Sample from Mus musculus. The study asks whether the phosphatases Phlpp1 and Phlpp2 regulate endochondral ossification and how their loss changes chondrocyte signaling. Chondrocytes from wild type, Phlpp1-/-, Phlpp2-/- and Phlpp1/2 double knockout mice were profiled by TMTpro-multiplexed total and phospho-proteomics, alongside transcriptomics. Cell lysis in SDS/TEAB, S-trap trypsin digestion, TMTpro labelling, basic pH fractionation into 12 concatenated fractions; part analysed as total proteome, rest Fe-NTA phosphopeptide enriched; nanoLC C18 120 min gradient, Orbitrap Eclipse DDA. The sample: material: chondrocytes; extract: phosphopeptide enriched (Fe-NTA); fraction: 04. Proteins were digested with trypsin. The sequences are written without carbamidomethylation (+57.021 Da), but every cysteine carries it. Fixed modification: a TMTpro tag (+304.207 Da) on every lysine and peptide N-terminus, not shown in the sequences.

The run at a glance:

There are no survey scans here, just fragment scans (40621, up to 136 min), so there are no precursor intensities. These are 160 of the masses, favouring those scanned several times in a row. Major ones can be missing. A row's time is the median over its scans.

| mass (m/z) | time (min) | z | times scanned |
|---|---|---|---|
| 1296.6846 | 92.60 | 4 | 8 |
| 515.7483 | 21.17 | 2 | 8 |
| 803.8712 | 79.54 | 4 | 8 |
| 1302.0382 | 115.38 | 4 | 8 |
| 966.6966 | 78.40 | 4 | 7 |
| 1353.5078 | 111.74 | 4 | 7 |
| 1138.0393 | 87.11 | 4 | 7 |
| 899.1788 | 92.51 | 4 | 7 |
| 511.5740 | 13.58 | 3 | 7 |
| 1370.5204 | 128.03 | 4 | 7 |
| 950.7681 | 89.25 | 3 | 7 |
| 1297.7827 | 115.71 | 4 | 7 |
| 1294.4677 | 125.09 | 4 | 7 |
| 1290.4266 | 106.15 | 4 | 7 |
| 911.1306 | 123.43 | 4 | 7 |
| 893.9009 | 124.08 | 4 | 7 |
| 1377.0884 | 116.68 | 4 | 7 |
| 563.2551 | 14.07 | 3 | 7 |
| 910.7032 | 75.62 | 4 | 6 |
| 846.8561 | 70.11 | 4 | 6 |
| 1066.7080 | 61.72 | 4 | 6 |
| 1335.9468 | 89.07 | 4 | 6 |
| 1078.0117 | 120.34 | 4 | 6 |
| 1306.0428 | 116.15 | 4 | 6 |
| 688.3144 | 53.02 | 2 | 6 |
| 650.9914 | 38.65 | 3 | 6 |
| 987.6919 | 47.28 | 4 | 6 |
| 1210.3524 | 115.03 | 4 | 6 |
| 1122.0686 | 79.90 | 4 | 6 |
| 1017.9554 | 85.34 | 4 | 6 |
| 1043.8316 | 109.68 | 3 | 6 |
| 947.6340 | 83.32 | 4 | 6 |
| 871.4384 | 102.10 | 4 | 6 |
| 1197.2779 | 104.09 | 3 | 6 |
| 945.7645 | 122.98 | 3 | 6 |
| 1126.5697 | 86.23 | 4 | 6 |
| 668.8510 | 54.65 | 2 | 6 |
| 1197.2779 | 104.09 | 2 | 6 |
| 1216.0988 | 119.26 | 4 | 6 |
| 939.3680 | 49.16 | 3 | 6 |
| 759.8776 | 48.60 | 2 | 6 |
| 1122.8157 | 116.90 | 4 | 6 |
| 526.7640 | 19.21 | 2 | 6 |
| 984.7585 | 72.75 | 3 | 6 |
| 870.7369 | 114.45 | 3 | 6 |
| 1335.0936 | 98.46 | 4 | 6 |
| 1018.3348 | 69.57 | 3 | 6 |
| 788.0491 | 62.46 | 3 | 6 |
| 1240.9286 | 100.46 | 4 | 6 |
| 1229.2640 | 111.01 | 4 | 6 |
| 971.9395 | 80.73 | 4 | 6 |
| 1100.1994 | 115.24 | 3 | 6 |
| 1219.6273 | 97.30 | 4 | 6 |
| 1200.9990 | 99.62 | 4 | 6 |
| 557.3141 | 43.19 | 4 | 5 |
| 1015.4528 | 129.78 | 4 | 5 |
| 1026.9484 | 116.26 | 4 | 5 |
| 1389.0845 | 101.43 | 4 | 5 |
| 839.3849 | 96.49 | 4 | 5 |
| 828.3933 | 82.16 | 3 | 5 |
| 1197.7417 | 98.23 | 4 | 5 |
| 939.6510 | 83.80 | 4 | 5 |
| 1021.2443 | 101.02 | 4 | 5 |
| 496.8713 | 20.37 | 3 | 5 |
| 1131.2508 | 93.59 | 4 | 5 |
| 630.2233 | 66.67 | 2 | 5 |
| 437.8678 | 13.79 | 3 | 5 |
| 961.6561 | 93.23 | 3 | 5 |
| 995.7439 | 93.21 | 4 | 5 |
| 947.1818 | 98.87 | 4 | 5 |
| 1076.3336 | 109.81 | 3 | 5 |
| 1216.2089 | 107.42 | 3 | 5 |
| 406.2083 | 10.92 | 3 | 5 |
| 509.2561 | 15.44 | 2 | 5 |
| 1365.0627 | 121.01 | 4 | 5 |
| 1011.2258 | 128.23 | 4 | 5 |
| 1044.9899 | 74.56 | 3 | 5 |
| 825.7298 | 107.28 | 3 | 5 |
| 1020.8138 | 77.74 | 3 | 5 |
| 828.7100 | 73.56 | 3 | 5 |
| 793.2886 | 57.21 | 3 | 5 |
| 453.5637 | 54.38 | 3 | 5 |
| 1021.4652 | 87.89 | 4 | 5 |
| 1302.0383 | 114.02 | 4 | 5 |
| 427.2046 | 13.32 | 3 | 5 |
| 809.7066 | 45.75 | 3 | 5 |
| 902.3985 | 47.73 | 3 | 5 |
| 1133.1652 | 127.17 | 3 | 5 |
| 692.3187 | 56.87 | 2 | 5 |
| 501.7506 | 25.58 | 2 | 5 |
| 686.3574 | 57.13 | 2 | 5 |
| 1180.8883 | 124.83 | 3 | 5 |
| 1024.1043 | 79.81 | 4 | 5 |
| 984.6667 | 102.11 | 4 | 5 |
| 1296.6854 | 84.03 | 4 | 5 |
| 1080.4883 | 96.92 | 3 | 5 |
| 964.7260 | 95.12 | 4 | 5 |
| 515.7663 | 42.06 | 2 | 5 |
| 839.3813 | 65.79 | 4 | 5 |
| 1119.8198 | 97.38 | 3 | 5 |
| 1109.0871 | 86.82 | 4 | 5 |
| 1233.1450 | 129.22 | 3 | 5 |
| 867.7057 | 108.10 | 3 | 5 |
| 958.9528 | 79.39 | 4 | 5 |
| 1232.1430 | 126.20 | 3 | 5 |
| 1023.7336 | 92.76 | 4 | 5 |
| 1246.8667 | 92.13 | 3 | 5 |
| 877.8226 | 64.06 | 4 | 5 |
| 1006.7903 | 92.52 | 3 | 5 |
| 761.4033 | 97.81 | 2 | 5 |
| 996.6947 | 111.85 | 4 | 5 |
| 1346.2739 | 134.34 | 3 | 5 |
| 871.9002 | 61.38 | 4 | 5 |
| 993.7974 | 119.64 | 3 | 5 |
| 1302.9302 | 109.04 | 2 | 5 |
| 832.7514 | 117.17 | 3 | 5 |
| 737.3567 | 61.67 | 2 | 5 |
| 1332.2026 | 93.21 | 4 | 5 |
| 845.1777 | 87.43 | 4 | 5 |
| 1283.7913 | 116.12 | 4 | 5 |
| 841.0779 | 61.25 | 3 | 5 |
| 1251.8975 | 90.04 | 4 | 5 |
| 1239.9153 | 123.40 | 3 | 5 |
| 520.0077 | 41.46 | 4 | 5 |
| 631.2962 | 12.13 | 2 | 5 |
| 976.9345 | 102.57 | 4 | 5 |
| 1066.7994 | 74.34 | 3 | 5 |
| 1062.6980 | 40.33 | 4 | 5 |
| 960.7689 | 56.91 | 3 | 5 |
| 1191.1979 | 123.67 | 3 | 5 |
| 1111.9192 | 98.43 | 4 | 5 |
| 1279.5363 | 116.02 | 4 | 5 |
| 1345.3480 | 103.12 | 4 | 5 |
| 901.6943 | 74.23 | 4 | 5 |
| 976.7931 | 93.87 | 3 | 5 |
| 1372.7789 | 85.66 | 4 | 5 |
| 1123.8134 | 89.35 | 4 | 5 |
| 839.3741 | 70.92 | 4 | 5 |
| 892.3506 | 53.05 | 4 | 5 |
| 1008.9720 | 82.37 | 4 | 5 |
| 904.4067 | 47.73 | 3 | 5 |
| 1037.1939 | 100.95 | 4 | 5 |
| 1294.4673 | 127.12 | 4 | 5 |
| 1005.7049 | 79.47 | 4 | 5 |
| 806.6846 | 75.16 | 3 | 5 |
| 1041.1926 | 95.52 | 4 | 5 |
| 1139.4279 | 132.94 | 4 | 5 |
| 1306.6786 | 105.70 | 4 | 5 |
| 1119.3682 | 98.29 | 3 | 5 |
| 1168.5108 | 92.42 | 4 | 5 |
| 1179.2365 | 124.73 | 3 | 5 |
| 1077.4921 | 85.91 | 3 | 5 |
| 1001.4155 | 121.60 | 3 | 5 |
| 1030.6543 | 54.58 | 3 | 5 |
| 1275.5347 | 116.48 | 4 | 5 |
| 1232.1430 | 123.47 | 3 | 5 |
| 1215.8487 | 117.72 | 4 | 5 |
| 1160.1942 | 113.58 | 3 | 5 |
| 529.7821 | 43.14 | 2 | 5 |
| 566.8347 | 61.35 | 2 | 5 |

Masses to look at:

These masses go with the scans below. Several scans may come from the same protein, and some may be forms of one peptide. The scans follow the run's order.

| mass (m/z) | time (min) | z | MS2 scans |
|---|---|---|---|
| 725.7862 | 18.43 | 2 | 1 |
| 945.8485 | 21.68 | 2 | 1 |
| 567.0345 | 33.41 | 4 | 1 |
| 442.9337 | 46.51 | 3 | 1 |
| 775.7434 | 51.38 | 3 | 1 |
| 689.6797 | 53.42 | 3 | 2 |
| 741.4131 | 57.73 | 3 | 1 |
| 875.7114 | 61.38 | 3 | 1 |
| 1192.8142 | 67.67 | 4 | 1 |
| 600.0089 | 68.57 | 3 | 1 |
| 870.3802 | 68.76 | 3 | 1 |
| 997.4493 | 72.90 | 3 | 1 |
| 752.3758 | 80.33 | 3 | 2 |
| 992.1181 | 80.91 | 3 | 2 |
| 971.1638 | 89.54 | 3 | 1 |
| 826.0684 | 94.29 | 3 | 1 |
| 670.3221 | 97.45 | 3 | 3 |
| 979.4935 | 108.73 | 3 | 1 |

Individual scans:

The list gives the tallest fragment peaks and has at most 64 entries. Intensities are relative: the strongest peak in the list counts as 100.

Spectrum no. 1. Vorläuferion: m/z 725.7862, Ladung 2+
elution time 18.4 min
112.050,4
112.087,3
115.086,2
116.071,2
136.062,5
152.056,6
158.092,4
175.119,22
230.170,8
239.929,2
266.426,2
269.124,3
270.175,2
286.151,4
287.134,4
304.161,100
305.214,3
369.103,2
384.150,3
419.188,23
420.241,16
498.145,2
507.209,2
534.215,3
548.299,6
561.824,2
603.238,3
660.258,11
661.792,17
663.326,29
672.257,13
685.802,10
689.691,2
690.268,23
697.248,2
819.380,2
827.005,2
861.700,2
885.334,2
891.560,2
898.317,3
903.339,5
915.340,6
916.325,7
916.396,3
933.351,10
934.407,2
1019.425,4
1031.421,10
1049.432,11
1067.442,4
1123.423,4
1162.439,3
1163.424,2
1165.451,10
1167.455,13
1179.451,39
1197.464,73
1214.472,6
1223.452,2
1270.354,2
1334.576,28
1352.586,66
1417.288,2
Assignments: [(175.119, "y1"), (304.161, "y2"), (419.188, "y3"), (534.215, "y4"), (420.241, "b1"), (548.299, "b2"), (663.326, "b3"), (158.092, "y1-NH3"), (286.151, "y2-H2O"), (287.134, "y2-NH3"), (603.238, "y5-H3PO4"), (690.268, "y6-H3PO4"), (933.351, "y8-H3PO4"), (819.380, "b5-H3PO4"), (934.407, "b6-H3PO4"), (1049.432, "b7-H3PO4"), (112.087, "imm. R-NH3"), (305.214, "tag ion")]
Putative peptide: DQDSS[+79.9663]DDER
ID confidence: more likely than not, 65%
Next best: DQDS[+79.9663]SDDER - less likely, 35%
These differ only in where the modification sits.

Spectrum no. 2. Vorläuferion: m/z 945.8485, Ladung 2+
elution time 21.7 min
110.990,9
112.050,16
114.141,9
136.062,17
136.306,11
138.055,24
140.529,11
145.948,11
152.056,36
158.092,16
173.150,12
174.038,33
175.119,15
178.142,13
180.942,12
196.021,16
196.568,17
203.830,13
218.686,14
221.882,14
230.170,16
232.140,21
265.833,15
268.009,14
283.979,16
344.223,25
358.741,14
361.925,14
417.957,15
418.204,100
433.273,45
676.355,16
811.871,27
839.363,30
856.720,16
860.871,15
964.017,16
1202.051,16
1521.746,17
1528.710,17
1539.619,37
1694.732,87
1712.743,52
Assignments: [(175.119, "y1"), (232.140, "y2"), (418.204, "y4"), (433.273, "b1"), (158.092, "y1-NH3"), (676.355, "b4-H3PO4")]
Putative peptide: QSSS[+79.9663]EQCS[+79.9663]DGEGR
ID confidence: less likely, 30%
Next best: QS[+79.9663]SSEQCS[+79.9663]DGEGR - less likely, 30%; QSS[+79.9663]SEQCS[+79.9663]DGEGR - less likely, 20%; another sequence or form - less likely, 20%
These differ only in where the modification sits.

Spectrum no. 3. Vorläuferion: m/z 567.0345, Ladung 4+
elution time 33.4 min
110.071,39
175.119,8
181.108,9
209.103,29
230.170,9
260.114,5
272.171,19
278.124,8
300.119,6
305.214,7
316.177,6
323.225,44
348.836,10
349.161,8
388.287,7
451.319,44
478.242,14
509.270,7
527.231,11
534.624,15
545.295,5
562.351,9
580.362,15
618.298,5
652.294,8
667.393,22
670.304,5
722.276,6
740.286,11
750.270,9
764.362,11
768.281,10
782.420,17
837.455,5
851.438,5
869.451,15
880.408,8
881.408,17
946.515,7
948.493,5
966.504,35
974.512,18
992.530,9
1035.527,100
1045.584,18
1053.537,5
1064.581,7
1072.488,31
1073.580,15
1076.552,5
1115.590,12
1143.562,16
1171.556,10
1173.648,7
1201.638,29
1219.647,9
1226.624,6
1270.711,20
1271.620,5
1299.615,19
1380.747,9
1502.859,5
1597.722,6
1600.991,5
Assignments: [(451.319, "y1"), (580.362, "y2"), (667.393, "y3"), (782.420, "y4"), (869.451, "y5"), (966.504, "y6"), (1072.488, "b7"), (1171.556, "b8"), (1299.615, "b9"), (562.351, "y2-H2O"), (851.438, "y5-H2O"), (948.493, "y6-H2O"), (1076.552, "y7-H2O"), (837.455, "b6-H3PO4"), (974.512, "b7-H3PO4"), (1073.580, "b8-H3PO4"), (1201.638, "b9-H3PO4"), (1143.562, "a8"), (1271.620, "a9"), (300.119, "internal PSD"), (110.071, "imm. H"), (305.214, "tag ion")]
Putative peptide: HAS[+79.9663]APSHVQPSDSEK
ID confidence: more likely than not, 75%
Next best: HASAPS[+79.9663]HVQPSDSEK - less likely, 20%
These differ only in where the modification sits.

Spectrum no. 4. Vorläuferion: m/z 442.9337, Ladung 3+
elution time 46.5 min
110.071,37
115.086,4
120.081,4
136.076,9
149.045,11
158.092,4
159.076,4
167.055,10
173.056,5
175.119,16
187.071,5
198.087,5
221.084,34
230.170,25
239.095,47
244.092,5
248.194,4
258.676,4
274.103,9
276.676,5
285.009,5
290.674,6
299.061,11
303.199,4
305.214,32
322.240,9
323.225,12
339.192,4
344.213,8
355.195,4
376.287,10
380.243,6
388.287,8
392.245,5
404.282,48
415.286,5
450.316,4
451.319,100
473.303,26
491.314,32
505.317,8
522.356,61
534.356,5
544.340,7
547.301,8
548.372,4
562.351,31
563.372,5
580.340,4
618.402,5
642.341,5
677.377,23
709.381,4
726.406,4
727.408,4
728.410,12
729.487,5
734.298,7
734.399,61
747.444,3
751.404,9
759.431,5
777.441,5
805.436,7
Assignments: [(451.319, "y1"), (522.356, "y2"), (404.282, "b1"), (491.314, "b2"), (562.351, "b3"), (677.377, "b4"), (734.399, "b5"), (805.436, "b6"), (473.303, "b2-H2O"), (544.340, "b3-H2O"), (376.287, "a1"), (534.356, "a3"), (777.441, "a6"), (159.076, "internal SA"), (173.056, "internal DG"), (187.071, "internal AD"), (244.092, "internal ADG"), (274.103, "internal SAD"), (305.214, "tag ion")]
Putative peptide: VSADGAAK
ID confidence: almost certain, 99%
Next best: none in contention

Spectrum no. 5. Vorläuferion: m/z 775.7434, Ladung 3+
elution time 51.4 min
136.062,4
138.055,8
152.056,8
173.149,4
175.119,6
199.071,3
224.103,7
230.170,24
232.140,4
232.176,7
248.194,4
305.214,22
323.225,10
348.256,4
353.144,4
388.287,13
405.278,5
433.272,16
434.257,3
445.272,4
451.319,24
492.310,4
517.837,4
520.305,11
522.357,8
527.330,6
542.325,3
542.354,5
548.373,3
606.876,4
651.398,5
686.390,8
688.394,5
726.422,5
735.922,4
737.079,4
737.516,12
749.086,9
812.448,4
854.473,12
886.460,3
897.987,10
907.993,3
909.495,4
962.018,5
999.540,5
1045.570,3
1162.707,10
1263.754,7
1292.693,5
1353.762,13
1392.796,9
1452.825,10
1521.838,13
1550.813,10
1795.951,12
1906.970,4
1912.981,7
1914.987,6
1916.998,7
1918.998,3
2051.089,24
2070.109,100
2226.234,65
Assignments: [(451.319, "y1"), (522.357, "y2"), (651.398, "y3"), (542.354, "y4++"), (606.876, "y5++"), (735.922, "y7++"), (433.272, "b1"), (520.305, "b2"), (688.394, "b4"), (1452.825, "y7-H2O"), (854.473, "y10-H3PO4++"), (897.987, "y11-H3PO4++"), (886.460, "b6-H3PO4"), (405.278, "a1"), (492.310, "a2"), (305.214, "tag ion")]
Putative peptide: QSPAS[+79.9663]EEEKEAK
ID confidence: almost certain, 99%
Next best: none in contention

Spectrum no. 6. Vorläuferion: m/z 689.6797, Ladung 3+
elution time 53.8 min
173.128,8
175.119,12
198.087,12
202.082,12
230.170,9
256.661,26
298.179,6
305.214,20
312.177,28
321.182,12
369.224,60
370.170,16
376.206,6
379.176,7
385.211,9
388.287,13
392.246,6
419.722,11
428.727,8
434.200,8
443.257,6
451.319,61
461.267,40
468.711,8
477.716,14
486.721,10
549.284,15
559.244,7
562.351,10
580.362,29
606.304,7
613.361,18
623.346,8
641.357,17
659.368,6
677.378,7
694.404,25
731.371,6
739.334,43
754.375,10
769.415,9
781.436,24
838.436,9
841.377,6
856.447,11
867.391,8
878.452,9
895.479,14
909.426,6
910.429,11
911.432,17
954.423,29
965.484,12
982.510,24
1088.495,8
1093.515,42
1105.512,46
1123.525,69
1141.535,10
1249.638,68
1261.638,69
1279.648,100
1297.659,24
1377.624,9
Assignments: [(451.319, "y1"), (580.362, "y2"), (694.404, "y3"), (781.436, "y4"), (895.479, "y5"), (982.510, "y6"), (392.246, "b1"), (559.244, "b2"), (562.351, "y2-H2O"), (677.378, "y3-NH3"), (878.452, "y5-NH3"), (965.484, "y6-NH3"), (461.267, "b2-H3PO4"), (659.368, "b4-H3PO4"), (739.334, "b4-H2O"), (867.391, "b5-H2O"), (954.423, "b6-H2O"), (305.214, "tag ion")]
Putative peptide: SS[+79.9663]PTQSLSNSNEK
ID confidence: almost certain, 98%
Next best: none in contention

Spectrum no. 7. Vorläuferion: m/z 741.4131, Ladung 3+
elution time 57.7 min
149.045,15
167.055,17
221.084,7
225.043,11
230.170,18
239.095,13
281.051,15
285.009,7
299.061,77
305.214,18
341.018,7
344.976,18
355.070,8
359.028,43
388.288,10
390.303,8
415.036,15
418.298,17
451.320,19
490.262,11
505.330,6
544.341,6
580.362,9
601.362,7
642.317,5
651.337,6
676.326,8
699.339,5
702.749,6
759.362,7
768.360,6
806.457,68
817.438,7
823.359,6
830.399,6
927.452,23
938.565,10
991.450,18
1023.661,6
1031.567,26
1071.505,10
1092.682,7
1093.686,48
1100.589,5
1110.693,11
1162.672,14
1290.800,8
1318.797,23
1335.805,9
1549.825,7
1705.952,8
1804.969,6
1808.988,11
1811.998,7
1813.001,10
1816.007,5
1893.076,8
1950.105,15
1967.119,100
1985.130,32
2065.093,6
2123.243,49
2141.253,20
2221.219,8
Assignments: [(451.320, "y1"), (580.362, "y2"), (806.457, "y4"), (1031.567, "y6"), (418.298, "b1"), (505.330, "b2"), (1100.589, "y7-H3PO4"), (1093.686, "b5-H3PO4"), (1318.797, "b7-H3PO4"), (390.303, "a1"), (305.214, "tag ion")]
Putative peptide: ISSKS[+79.9663]PQPEEK
ID confidence: highly likely, 90%
Next best: ISS[+79.9663]KSPQPEEK - less likely, 10%
These differ only in where the modification sits.

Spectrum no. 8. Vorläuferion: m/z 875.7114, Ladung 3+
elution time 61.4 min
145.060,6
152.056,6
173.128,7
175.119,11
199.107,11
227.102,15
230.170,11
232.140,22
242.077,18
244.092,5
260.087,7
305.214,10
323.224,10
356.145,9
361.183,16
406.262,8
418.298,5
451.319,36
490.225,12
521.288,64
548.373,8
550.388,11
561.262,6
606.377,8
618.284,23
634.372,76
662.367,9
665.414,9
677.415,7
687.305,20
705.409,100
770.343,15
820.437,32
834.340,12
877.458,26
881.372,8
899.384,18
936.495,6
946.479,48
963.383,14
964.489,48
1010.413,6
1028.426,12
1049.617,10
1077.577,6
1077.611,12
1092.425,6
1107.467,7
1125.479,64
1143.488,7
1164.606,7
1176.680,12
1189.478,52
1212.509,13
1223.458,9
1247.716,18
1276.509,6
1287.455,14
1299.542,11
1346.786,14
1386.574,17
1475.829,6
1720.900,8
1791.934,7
Assignments: [(175.119, "y1"), (232.140, "y2"), (361.183, "y3"), (490.225, "y4"), (561.262, "y5"), (618.284, "y6"), (1287.455, "y11"), (406.262, "b1"), (521.288, "b2"), (634.372, "b3"), (705.409, "b4"), (820.437, "b5"), (877.458, "b6"), (964.489, "b7"), (1077.577, "b8"), (1164.606, "b9"), (687.305, "y7-H3PO4"), (834.340, "y8-H3PO4"), (963.383, "y9-H3PO4"), (1092.425, "y10-H3PO4"), (1189.478, "y11-H3PO4"), (1223.458, "y11-CH4SO"), (1276.509, "y12-H3PO4"), (946.479, "b7-H2O"), (606.377, "a3"), (677.415, "a4"), (936.495, "a7"), (145.060, "internal GS"), (199.107, "internal PE-CO"), (227.102, "internal PE"), (242.077, "internal N[+0.9840]GS-H2O"), (244.092, "internal AN[+0.9840]G"), (260.087, "internal N[+0.9840]GS"), (356.145, "internal PEE"), (305.214, "tag ion")]
Putative peptide: TDLAN[+0.9840]GSLSSSPEEM[+15.9949]S[+79.9663]GAEEGR
ID confidence: highly likely, 90%
Next best: none in contention

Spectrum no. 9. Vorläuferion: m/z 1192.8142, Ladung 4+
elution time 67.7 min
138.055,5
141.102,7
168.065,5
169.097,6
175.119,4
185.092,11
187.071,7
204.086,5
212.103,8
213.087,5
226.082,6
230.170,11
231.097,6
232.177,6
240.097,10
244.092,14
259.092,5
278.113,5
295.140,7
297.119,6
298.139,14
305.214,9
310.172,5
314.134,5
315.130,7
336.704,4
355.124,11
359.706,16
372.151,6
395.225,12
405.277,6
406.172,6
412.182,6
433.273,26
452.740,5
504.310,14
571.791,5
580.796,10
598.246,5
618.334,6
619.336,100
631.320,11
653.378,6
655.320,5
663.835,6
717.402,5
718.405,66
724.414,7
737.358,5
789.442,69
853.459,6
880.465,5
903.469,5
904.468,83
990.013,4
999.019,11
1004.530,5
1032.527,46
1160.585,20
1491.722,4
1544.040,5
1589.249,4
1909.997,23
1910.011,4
Assignments: [(653.378, "y3"), (724.414, "y4"), (853.459, "y5"), (880.465, "y10++"), (433.273, "b1"), (504.310, "b2"), (619.336, "b3"), (718.405, "b4"), (789.442, "b5"), (904.468, "b6"), (1032.527, "b7"), (1160.585, "b8"), (1491.722, "b11"), (1909.997, "y12-H2O"), (999.019, "y13-H3PO4++"), (405.277, "a1"), (1004.530, "a7"), (141.102, "internal PA-CO"), (169.097, "internal PA"), (187.071, "internal AD"), (213.087, "internal TE-H2O"), (231.097, "internal TE"), (244.092, "internal DQ"), (259.092, "internal EE"), (298.139, "internal PAE"), (315.130, "internal ADQ"), (372.151, "internal DQQ"), (412.182, "internal PAEN"), (598.246, "internal PAENGE"), (305.214, "tag ion")]
Putative peptide: QADVADQQTTELPAENGETENQS[+79.9663]PASEEEKEAKSD
ID confidence: about even, 55%
Next best: QADVADQQTTELPAENGETENQSPAS[+79.9663]EEEKEAKSD - less likely, 35%
These differ only in where the modification sits.

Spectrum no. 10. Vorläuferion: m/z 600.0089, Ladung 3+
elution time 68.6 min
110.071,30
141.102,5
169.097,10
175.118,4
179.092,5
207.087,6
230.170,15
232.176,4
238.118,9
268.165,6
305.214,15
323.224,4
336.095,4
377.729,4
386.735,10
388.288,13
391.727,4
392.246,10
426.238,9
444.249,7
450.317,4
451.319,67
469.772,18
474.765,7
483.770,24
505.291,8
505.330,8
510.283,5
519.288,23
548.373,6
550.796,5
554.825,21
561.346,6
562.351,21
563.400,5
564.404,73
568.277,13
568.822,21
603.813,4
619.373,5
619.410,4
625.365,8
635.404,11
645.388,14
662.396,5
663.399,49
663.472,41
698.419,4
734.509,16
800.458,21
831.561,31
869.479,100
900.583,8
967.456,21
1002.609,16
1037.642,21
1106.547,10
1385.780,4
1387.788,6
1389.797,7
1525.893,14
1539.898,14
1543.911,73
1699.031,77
Assignments: [(451.319, "y1"), (564.404, "y2"), (663.472, "y3"), (734.509, "y4"), (831.561, "y5"), (392.246, "b1"), (505.330, "b2"), (562.351, "b3"), (663.399, "b4"), (800.458, "b5"), (967.456, "b6"), (568.277, "b8++"), (900.583, "y6-H3PO4"), (1037.642, "y7-H3PO4"), (645.388, "b4-H2O"), (391.727, "b5-H2O++"), (869.479, "b6-H3PO4"), (483.770, "b7-H3PO4++"), (519.288, "b8-H3PO4++"), (568.822, "b9-H3PO4++"), (625.365, "b10-H3PO4++"), (635.404, "a4"), (141.102, "internal PA-CO"), (169.097, "internal PA"), (268.165, "internal PAV"), (336.095, "internal S[+79.9663]PA"), (110.071, "imm. H"), (305.214, "tag ion")]
Putative peptide: SLGTHS[+79.9663]PAVLK
ID confidence: almost certain, 99%
Next best: none in contention

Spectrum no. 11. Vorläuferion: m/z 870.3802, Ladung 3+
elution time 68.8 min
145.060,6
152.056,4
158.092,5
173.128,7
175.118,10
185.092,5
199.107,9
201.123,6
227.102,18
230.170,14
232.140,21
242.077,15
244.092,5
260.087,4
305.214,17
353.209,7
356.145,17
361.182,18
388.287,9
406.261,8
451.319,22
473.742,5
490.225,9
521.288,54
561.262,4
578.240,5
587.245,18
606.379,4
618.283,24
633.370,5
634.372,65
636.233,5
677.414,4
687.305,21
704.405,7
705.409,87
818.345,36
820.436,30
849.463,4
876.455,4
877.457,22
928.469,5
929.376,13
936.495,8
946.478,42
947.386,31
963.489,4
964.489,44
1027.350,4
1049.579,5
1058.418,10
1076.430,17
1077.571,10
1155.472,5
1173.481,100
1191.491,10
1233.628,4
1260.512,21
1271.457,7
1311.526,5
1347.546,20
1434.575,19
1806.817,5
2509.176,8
Relative to scan 8, the neutral mass is about 15.99 Da lighter. Recurring here: that scan's b7, b8, y1, y2, y3, y4, y5 and y6. Shifted by that mass: that scan's y11 to 1271.457.
Assignments: [(175.118, "y1"), (232.140, "y2"), (361.182, "y3"), (490.225, "y4"), (561.262, "y5"), (618.283, "y6"), (1271.457, "y11"), (636.233, "y11++"), (406.261, "b1"), (521.288, "b2"), (634.372, "b3"), (705.409, "b4"), (820.436, "b5"), (877.457, "b6"), (964.489, "b7"), (1077.571, "b8"), (158.092, "y1-NH3"), (687.305, "y7-H3PO4"), (818.345, "y8-H3PO4"), (947.386, "y9-H3PO4"), (1027.350, "y9-H2O"), (1076.430, "y10-H3PO4"), (1173.481, "y11-H3PO4"), (587.245, "y11-H3PO4++"), (1260.512, "y12-H3PO4"), (1347.546, "y13-H3PO4"), (1434.575, "y14-H3PO4"), (946.478, "b7-H2O"), (1233.628, "b10-H2O"), (606.379, "a3"), (677.414, "a4"), (849.463, "a6"), (936.495, "a7"), (1049.579, "a8"), (145.060, "internal GS"), (173.128, "internal SL-CO"), (185.092, "internal SP"), (199.107, "internal PE-CO"), (201.123, "internal SL"), (227.102, "internal PE"), (242.077, "internal N[+0.9840]GS-H2O"), (244.092, "internal AN[+0.9840]G"), (260.087, "internal N[+0.9840]GS"), (356.145, "internal PEE"), (305.214, "tag ion")]
Putative peptide: TDLAN[+0.9840]GSLSSSPEEMS[+79.9663]GAEEGR
ID confidence: highly likely, 90%
Next best: none in contention

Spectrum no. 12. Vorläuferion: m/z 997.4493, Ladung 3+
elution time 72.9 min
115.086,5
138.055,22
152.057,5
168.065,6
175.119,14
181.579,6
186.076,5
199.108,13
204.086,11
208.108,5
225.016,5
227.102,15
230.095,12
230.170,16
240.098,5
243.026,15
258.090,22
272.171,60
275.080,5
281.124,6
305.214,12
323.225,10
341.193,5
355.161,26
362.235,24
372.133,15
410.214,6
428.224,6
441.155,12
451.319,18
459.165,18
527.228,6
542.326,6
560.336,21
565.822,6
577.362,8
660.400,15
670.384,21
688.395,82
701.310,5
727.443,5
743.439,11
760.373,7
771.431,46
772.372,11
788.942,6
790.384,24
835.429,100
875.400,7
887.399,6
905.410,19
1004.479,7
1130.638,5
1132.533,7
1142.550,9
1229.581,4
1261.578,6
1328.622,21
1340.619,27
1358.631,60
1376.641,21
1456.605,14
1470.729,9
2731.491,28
Assignments: [(175.119, "y1"), (272.171, "y2"), (1456.605, "y12"), (362.235, "b1"), (560.336, "b3"), (688.395, "b4"), (835.429, "b5"), (341.193, "y3-H3PO4"), (428.224, "y4-H3PO4"), (790.384, "y7-H3PO4"), (905.410, "y8-H3PO4"), (1004.479, "y9-H3PO4"), (1132.533, "y10-H3PO4"), (1261.578, "y11-H3PO4"), (1358.631, "y12-H3PO4"), (542.326, "b3-H2O"), (670.384, "b4-H2O"), (771.431, "b5-CH4SO"), (1142.550, "b8-CH4SO"), (1229.581, "b9-CH4SO"), (1470.729, "b11-CH4SO"), (660.400, "a4"), (199.108, "internal PT"), (227.102, "internal PE"), (230.095, "internal PC-CO"), (258.090, "internal PC"), (275.080, "internal CN"), (355.161, "internal QPE"), (372.133, "internal PCN"), (459.165, "internal PCNS"), (305.214, "tag ion")]
Putative peptide: GPTQM[+15.9949]PCNSLQPEQVDSFQSS[+79.9663]PR
ID confidence: highly likely, 95%
Next best: none in contention

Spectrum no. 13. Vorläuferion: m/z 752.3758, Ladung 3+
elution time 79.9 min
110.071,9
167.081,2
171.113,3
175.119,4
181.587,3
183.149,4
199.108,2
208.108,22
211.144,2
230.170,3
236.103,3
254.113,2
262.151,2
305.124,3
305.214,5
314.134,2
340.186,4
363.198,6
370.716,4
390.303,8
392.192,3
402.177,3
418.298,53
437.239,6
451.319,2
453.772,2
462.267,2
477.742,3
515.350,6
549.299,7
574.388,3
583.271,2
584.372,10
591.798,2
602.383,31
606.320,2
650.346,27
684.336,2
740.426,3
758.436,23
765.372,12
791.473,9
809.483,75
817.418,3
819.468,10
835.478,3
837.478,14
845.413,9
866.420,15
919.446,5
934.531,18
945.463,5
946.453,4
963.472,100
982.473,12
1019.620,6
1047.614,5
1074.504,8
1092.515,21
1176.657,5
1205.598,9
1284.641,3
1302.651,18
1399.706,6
Assignments: [(175.119, "y1"), (262.151, "y2"), (363.198, "y3"), (462.267, "y4"), (549.299, "y5"), (650.346, "y6"), (765.372, "y7"), (866.420, "y8"), (963.472, "y9"), (1092.515, "y10"), (1205.598, "y11"), (1302.651, "y12"), (1399.706, "y13"), (418.298, "b1"), (515.350, "b2"), (602.383, "b3"), (945.463, "y9-H2O"), (946.453, "y9-NH3"), (1074.504, "y10-H2O"), (1284.641, "y12-H2O"), (584.372, "b3-H2O"), (758.436, "b5-H3PO4"), (390.303, "a1"), (574.388, "a3"), (171.113, "internal PT-CO"), (183.149, "internal PL-CO"), (199.108, "internal PT"), (211.144, "internal PL"), (314.134, "internal PTD"), (340.186, "internal PLE"), (437.239, "internal PPLE"), (305.214, "tag ion")]
Putative peptide: LPSSS[+79.9663]PPLEPTDTSVTSR
ID confidence: more likely than not, 75%
Next best: LPSS[+79.9663]SPPLEPTDTSVTSR - less likely, 20%
These differ only in where the modification sits.

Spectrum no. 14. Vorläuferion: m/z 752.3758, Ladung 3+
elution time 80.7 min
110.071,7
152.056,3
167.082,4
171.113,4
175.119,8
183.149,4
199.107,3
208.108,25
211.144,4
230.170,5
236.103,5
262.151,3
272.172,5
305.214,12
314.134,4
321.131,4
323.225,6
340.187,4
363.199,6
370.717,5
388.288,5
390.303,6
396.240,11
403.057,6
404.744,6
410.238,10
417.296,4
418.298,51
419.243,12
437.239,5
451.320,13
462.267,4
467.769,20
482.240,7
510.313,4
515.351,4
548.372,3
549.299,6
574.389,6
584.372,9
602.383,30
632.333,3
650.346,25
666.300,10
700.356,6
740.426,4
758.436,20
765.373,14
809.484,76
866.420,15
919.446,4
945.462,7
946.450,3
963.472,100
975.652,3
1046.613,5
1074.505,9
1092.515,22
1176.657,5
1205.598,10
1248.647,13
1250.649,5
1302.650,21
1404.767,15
Assignments: [(175.119, "y1"), (262.151, "y2"), (363.199, "y3"), (462.267, "y4"), (549.299, "y5"), (650.346, "y6"), (765.373, "y7"), (866.420, "y8"), (963.472, "y9"), (482.240, "y9++"), (1092.515, "y10"), (1205.598, "y11"), (1302.650, "y12"), (700.356, "y13++"), (418.298, "b1"), (515.351, "b2"), (602.383, "b3"), (632.333, "y6-H2O"), (945.462, "y9-H2O"), (946.450, "y9-NH3"), (1074.505, "y10-H2O"), (584.372, "b3-H2O"), (758.436, "b5-H3PO4"), (390.303, "a1"), (574.389, "a3"), (171.113, "internal PT-CO"), (183.149, "internal PL-CO"), (199.107, "internal PT"), (211.144, "internal PL"), (314.134, "internal PTD"), (340.187, "internal PLE"), (437.239, "internal PPLE"), (305.214, "tag ion")]
Putative peptide: LPSSS[+79.9663]PPLEPTDTSVTSR
ID confidence: more likely than not, 75%
Next best: LPSS[+79.9663]SPPLEPTDTSVTSR - less likely, 25%
These differ only in where the modification sits.

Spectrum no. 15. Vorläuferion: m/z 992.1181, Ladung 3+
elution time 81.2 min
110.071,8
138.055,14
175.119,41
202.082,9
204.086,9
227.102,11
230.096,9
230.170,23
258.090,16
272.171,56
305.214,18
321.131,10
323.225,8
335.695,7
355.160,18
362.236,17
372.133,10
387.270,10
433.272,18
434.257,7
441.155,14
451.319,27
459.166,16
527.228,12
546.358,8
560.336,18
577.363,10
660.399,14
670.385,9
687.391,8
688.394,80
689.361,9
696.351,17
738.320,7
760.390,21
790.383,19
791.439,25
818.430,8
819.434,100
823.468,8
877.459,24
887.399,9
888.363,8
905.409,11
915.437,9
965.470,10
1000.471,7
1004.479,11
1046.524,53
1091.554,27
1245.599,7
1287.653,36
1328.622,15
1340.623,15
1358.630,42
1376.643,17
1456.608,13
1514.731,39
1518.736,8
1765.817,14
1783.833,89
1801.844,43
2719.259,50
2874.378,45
Against scan 12, the neutral mass is about 15.99 Da lighter. Recurring here: that scan's b1, b3, b4, y1, y2 and y12. Shifted by that mass: scan 12's b5 to 819.434.
Assignments: [(175.119, "y1"), (272.171, "y2"), (888.363, "y7"), (1456.608, "y12"), (362.236, "b1"), (560.336, "b3"), (688.394, "b4"), (819.434, "b5"), (1518.736, "b11"), (790.383, "y7-H3PO4"), (905.409, "y8-H3PO4"), (1004.479, "y9-H3PO4"), (1358.630, "y12-H3PO4"), (670.385, "b4-H2O"), (660.399, "a4"), (791.439, "a5"), (355.160, "internal QPE"), (372.133, "internal PCN"), (459.166, "internal PCNS"), (305.214, "tag ion")]
Putative peptide: GPTQMPCNSLQPEQVDSFQSS[+79.9663]PR
ID confidence: about even, 60%
Next best: GPTQMPCNSLQPEQVDSFQS[+79.9663]SPR - less likely, 15%; GPTQMPCNSLQPEQVDS[+79.9663]FQSSPR - less likely, 10%
These differ only in where the modification sits.

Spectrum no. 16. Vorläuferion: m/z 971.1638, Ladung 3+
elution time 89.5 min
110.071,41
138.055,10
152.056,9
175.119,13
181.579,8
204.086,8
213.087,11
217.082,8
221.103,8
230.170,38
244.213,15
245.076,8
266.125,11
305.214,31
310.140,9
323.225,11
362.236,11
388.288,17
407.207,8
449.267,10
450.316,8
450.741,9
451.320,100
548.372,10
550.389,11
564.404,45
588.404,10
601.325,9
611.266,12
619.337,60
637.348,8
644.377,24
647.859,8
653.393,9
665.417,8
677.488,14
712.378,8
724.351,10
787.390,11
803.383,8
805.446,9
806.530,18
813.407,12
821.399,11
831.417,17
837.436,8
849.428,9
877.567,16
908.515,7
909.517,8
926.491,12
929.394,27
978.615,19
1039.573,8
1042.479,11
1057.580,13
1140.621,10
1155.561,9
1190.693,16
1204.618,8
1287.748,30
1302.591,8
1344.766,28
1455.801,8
Assignments: [(451.320, "y1"), (564.404, "y2"), (677.488, "y3"), (806.530, "y4"), (877.567, "y5"), (978.615, "y6"), (1190.693, "y8"), (1287.748, "y9"), (644.377, "y9++"), (1344.766, "y10"), (805.446, "y12++"), (362.236, "b1"), (449.267, "b2"), (929.394, "b6"), (1042.479, "b7"), (1155.561, "b8"), (1302.591, "b9"), (1455.801, "y11-NH3"), (619.337, "b4-H3PO4"), (831.417, "b6-H3PO4"), (1057.580, "b8-H3PO4"), (1204.618, "b9-H3PO4"), (213.087, "internal PD"), (217.082, "internal DT"), (266.125, "internal HQ"), (310.140, "internal PPD"), (611.266, "internal PPDTAE"), (110.071, "imm. H"), (305.214, "tag ion")]
Putative peptide: GSTS[+79.9663]PDLLM[+15.9949]HQGPPDTAEIIK
ID confidence: highly likely, 85%
Next best: GST[+79.9663]SPDLLM[+15.9949]HQGPPDTAEIIK - less likely, 15%
These differ only in where the modification sits.

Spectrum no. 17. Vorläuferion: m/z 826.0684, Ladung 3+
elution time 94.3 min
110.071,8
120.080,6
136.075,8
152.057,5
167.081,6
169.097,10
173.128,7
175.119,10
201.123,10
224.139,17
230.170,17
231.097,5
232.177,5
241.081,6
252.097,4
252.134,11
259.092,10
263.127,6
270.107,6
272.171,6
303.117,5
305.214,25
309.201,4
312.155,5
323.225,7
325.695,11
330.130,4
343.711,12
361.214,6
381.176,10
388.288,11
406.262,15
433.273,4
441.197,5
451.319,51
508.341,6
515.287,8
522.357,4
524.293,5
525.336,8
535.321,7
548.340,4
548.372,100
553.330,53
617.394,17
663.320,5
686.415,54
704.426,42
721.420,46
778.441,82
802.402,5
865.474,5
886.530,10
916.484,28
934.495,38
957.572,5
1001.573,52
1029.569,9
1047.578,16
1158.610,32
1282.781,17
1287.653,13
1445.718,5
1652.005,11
Assignments: [(451.319, "y1"), (548.372, "y2"), (802.402, "y4"), (406.262, "b1"), (553.330, "b2"), (721.420, "b4"), (778.441, "b5"), (865.474, "b6"), (617.394, "y3-H3PO4"), (309.201, "y3-H3PO4++"), (704.426, "y4-H3PO4"), (535.321, "b2-H2O"), (934.495, "b7-H3PO4"), (1047.578, "b8-H3PO4"), (525.336, "a2"), (169.097, "internal PA"), (173.128, "internal SL-CO"), (201.123, "internal SL"), (231.097, "internal EE-CO"), (241.081, "internal EE-H2O"), (259.092, "internal EE"), (330.130, "internal EEA"), (120.080, "imm. F"), (305.214, "tag ion")]
Putative peptide: TFPAGSS[+79.9663]LEEASLSS[+79.9663]PK
ID confidence: highly likely, 95%
Next best: none in contention

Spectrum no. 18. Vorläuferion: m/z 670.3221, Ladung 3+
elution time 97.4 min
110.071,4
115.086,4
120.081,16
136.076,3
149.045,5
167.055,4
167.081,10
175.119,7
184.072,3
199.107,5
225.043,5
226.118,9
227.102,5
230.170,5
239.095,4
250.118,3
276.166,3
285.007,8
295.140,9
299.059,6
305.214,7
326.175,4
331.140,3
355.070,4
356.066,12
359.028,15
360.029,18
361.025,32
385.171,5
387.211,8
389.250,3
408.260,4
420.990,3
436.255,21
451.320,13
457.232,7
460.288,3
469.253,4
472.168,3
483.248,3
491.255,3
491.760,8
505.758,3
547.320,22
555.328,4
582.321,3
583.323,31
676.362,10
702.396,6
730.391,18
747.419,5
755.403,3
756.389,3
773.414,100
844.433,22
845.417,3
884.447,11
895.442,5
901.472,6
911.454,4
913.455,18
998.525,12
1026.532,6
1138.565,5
Assignments: [(175.119, "y1"), (276.166, "y2"), (389.250, "y3"), (460.288, "y4"), (547.320, "y5"), (676.362, "y6"), (773.414, "y7"), (387.211, "y7++"), (901.472, "y8"), (998.525, "y9"), (436.255, "b1"), (583.323, "b2"), (730.391, "b3"), (844.433, "b4"), (755.403, "y7-H2O"), (756.389, "y7-NH3"), (884.447, "y8-NH3"), (491.255, "y9-NH3++"), (913.455, "b5-H3PO4"), (1138.565, "b7-H3PO4"), (408.260, "a1"), (555.328, "a2"), (702.396, "a3"), (199.107, "internal PE-CO"), (226.118, "internal PQ"), (227.102, "internal PE"), (385.171, "internal PESA"), (120.081, "imm. F"), (305.214, "tag ion")]
Putative peptide: MFFNS[+79.9663]PQPESAITR
ID confidence: almost certain, 99%
Next best: none in contention

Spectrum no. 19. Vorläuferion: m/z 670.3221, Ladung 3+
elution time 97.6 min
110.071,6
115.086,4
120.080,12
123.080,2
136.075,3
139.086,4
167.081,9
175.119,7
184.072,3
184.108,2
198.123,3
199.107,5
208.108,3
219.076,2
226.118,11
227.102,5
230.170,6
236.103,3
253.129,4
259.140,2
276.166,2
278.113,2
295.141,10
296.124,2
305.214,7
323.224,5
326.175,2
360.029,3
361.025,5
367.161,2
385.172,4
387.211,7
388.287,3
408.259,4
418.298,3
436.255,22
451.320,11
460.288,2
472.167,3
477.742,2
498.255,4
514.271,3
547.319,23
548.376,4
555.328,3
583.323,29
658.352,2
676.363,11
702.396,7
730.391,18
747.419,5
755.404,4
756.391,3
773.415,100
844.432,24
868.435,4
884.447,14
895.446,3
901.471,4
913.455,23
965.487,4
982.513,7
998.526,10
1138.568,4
The same precursor as scan 18 and at about the same time. The peaks in common include that scan's y2, y4, y5, y6, y7, y7++, y8 and y9.
Assignments: [(175.119, "y1"), (276.166, "y2"), (460.288, "y4"), (547.319, "y5"), (676.363, "y6"), (773.415, "y7"), (387.211, "y7++"), (901.471, "y8"), (998.526, "y9"), (436.255, "b1"), (583.323, "b2"), (730.391, "b3"), (844.432, "b4"), (259.140, "y2-NH3"), (658.352, "y6-H2O"), (755.404, "y7-H2O"), (756.391, "y7-NH3"), (884.447, "y8-NH3"), (913.455, "b5-H3PO4"), (1138.568, "b7-H3PO4"), (408.259, "a1"), (555.328, "a2"), (702.396, "a3"), (198.123, "internal PQ-CO"), (199.107, "internal PE-CO"), (226.118, "internal PQ"), (227.102, "internal PE"), (385.172, "internal PESA"), (498.255, "internal PESAI"), (120.080, "imm. F"), (305.214, "tag ion")]
Putative peptide: MFFNS[+79.9663]PQPESAITR
ID confidence: almost certain, 99%
Next best: none in contention

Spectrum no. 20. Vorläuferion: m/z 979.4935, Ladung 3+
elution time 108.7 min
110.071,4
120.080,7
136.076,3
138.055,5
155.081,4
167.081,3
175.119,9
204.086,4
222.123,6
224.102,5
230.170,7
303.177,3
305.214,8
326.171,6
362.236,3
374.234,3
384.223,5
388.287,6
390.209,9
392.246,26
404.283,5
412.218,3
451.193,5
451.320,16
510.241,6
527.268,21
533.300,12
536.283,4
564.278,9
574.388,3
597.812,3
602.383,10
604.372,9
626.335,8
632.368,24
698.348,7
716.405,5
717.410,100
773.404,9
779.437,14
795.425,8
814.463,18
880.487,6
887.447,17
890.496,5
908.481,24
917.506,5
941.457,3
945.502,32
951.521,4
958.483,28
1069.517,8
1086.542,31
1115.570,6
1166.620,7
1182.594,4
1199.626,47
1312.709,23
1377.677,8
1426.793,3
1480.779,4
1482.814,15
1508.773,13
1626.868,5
Assignments: [(175.119, "y1"), (303.177, "y2"), (390.209, "y3"), (527.268, "y4"), (626.335, "y5"), (773.404, "y6"), (887.447, "y7"), (958.483, "y8"), (1086.542, "y9"), (1199.626, "y10"), (1312.709, "y11"), (1482.814, "y13"), (1626.868, "y15"), (392.246, "b1"), (602.383, "b3"), (717.410, "b4"), (814.463, "b5"), (945.502, "b6"), (510.241, "y4-NH3"), (941.457, "y8-NH3"), (1069.517, "y9-NH3"), (1182.594, "y10-NH3"), (1115.570, "b8-H3PO4"), (574.388, "a3"), (917.506, "a6"), (155.081, "internal PG"), (326.171, "internal PLD"), (412.218, "internal PGSGL"), (110.071, "imm. H"), (120.080, "imm. F"), (305.214, "tag ion")]
Putative peptide: SPLDPMTS[+79.9663]PGSGLILQANFVHSQR
ID confidence: more likely than not, 80%
Next best: SPLDPMT[+79.9663]SPGSGLILQANFVHSQR - less likely, 15%
These differ only in where the modification sits.

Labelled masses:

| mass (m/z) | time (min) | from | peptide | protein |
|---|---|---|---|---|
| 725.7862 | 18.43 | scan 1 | DQDSS[+79.9663]DDER (site uncertain) | Dcaf8 |
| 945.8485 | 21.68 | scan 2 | QSSS[+79.9663]EQCS[+79.9663]DGEGR (only a guess) | Tbc1d4, if the peptide is right |
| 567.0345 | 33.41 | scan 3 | HAS[+79.9663]APSHVQPSDSEK (site uncertain) | Tbc1d4 (or a close relative) |
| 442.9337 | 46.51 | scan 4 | VSADGAAK | Hmgn1 |
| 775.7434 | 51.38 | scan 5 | QSPAS[+79.9663]EEEKEAK | Hmgn1 |
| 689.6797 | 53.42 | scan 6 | SS[+79.9663]PTQSLSNSNEK | Mki67 |
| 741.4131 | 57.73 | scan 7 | ISSKS[+79.9663]PQPEEK (site uncertain) | Mki67 |
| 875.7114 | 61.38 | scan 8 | TDLAN[+0.9840]GSLSSSPEEM[+15.9949]S[+79.9663]GAEEGR | Dcaf8 |
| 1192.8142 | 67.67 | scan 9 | QADVADQQTTELPAENGETENQS[+79.9663]PASEEEKEAKSD (site uncertain) | Hmgn1 |
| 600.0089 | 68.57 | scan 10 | SLGTHS[+79.9663]PAVLK | Mki67 |
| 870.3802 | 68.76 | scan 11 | TDLAN[+0.9840]GSLSSSPEEMS[+79.9663]GAEEGR | Dcaf8 |
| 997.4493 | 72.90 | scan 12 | GPTQM[+15.9949]PCNSLQPEQVDSFQSS[+79.9663]PR | Mki67 |
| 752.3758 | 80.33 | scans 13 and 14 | LPSSS[+79.9663]PPLEPTDTSVTSR (site uncertain) | Mki67 |
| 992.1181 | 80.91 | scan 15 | GPTQMPCNSLQPEQVDSFQSS[+79.9663]PR (site uncertain) | Mki67 |
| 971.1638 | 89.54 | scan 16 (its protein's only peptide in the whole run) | GSTS[+79.9663]PDLLM[+15.9949]HQGPPDTAEIIK (site uncertain) | Kgd4 (rests on one peptide) |
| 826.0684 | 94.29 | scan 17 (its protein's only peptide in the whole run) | TFPAGSS[+79.9663]LEEASLSS[+79.9663]PK | Heatr6 (rests on one peptide) |
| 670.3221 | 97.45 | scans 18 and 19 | MFFNS[+79.9663]PQPESAITR | Mki67 |
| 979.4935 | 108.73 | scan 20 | SPLDPMTS[+79.9663]PGSGLILQANFVHSQR (site uncertain) | Pde4d |

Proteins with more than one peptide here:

- Scans 1, 8 and 11: 2 peptides of DDB1- and CUL4-associated factor 8 (Dcaf8, Q8N7N5). These scans cover residues 13-34 and 120-128 of its 591 residues.
- Scans 4, 5 and 9: 3 peptides of Non-histone chromosomal protein HMG-14 (Hmgn1, P18608). These scans cover residues 6-13 and 62-96 of its 96 residues.
- Scans 6, 7, 10, 12, 13, 14, 15, 18 and 19: 6 peptides of Proliferation marker protein Ki-67 (Mki67, E9PVX6). These scans cover residues 212-224, 498-508, 1465-1478, 2421-2438, 2645-2655 and 2760-2782 of its 3177 residues.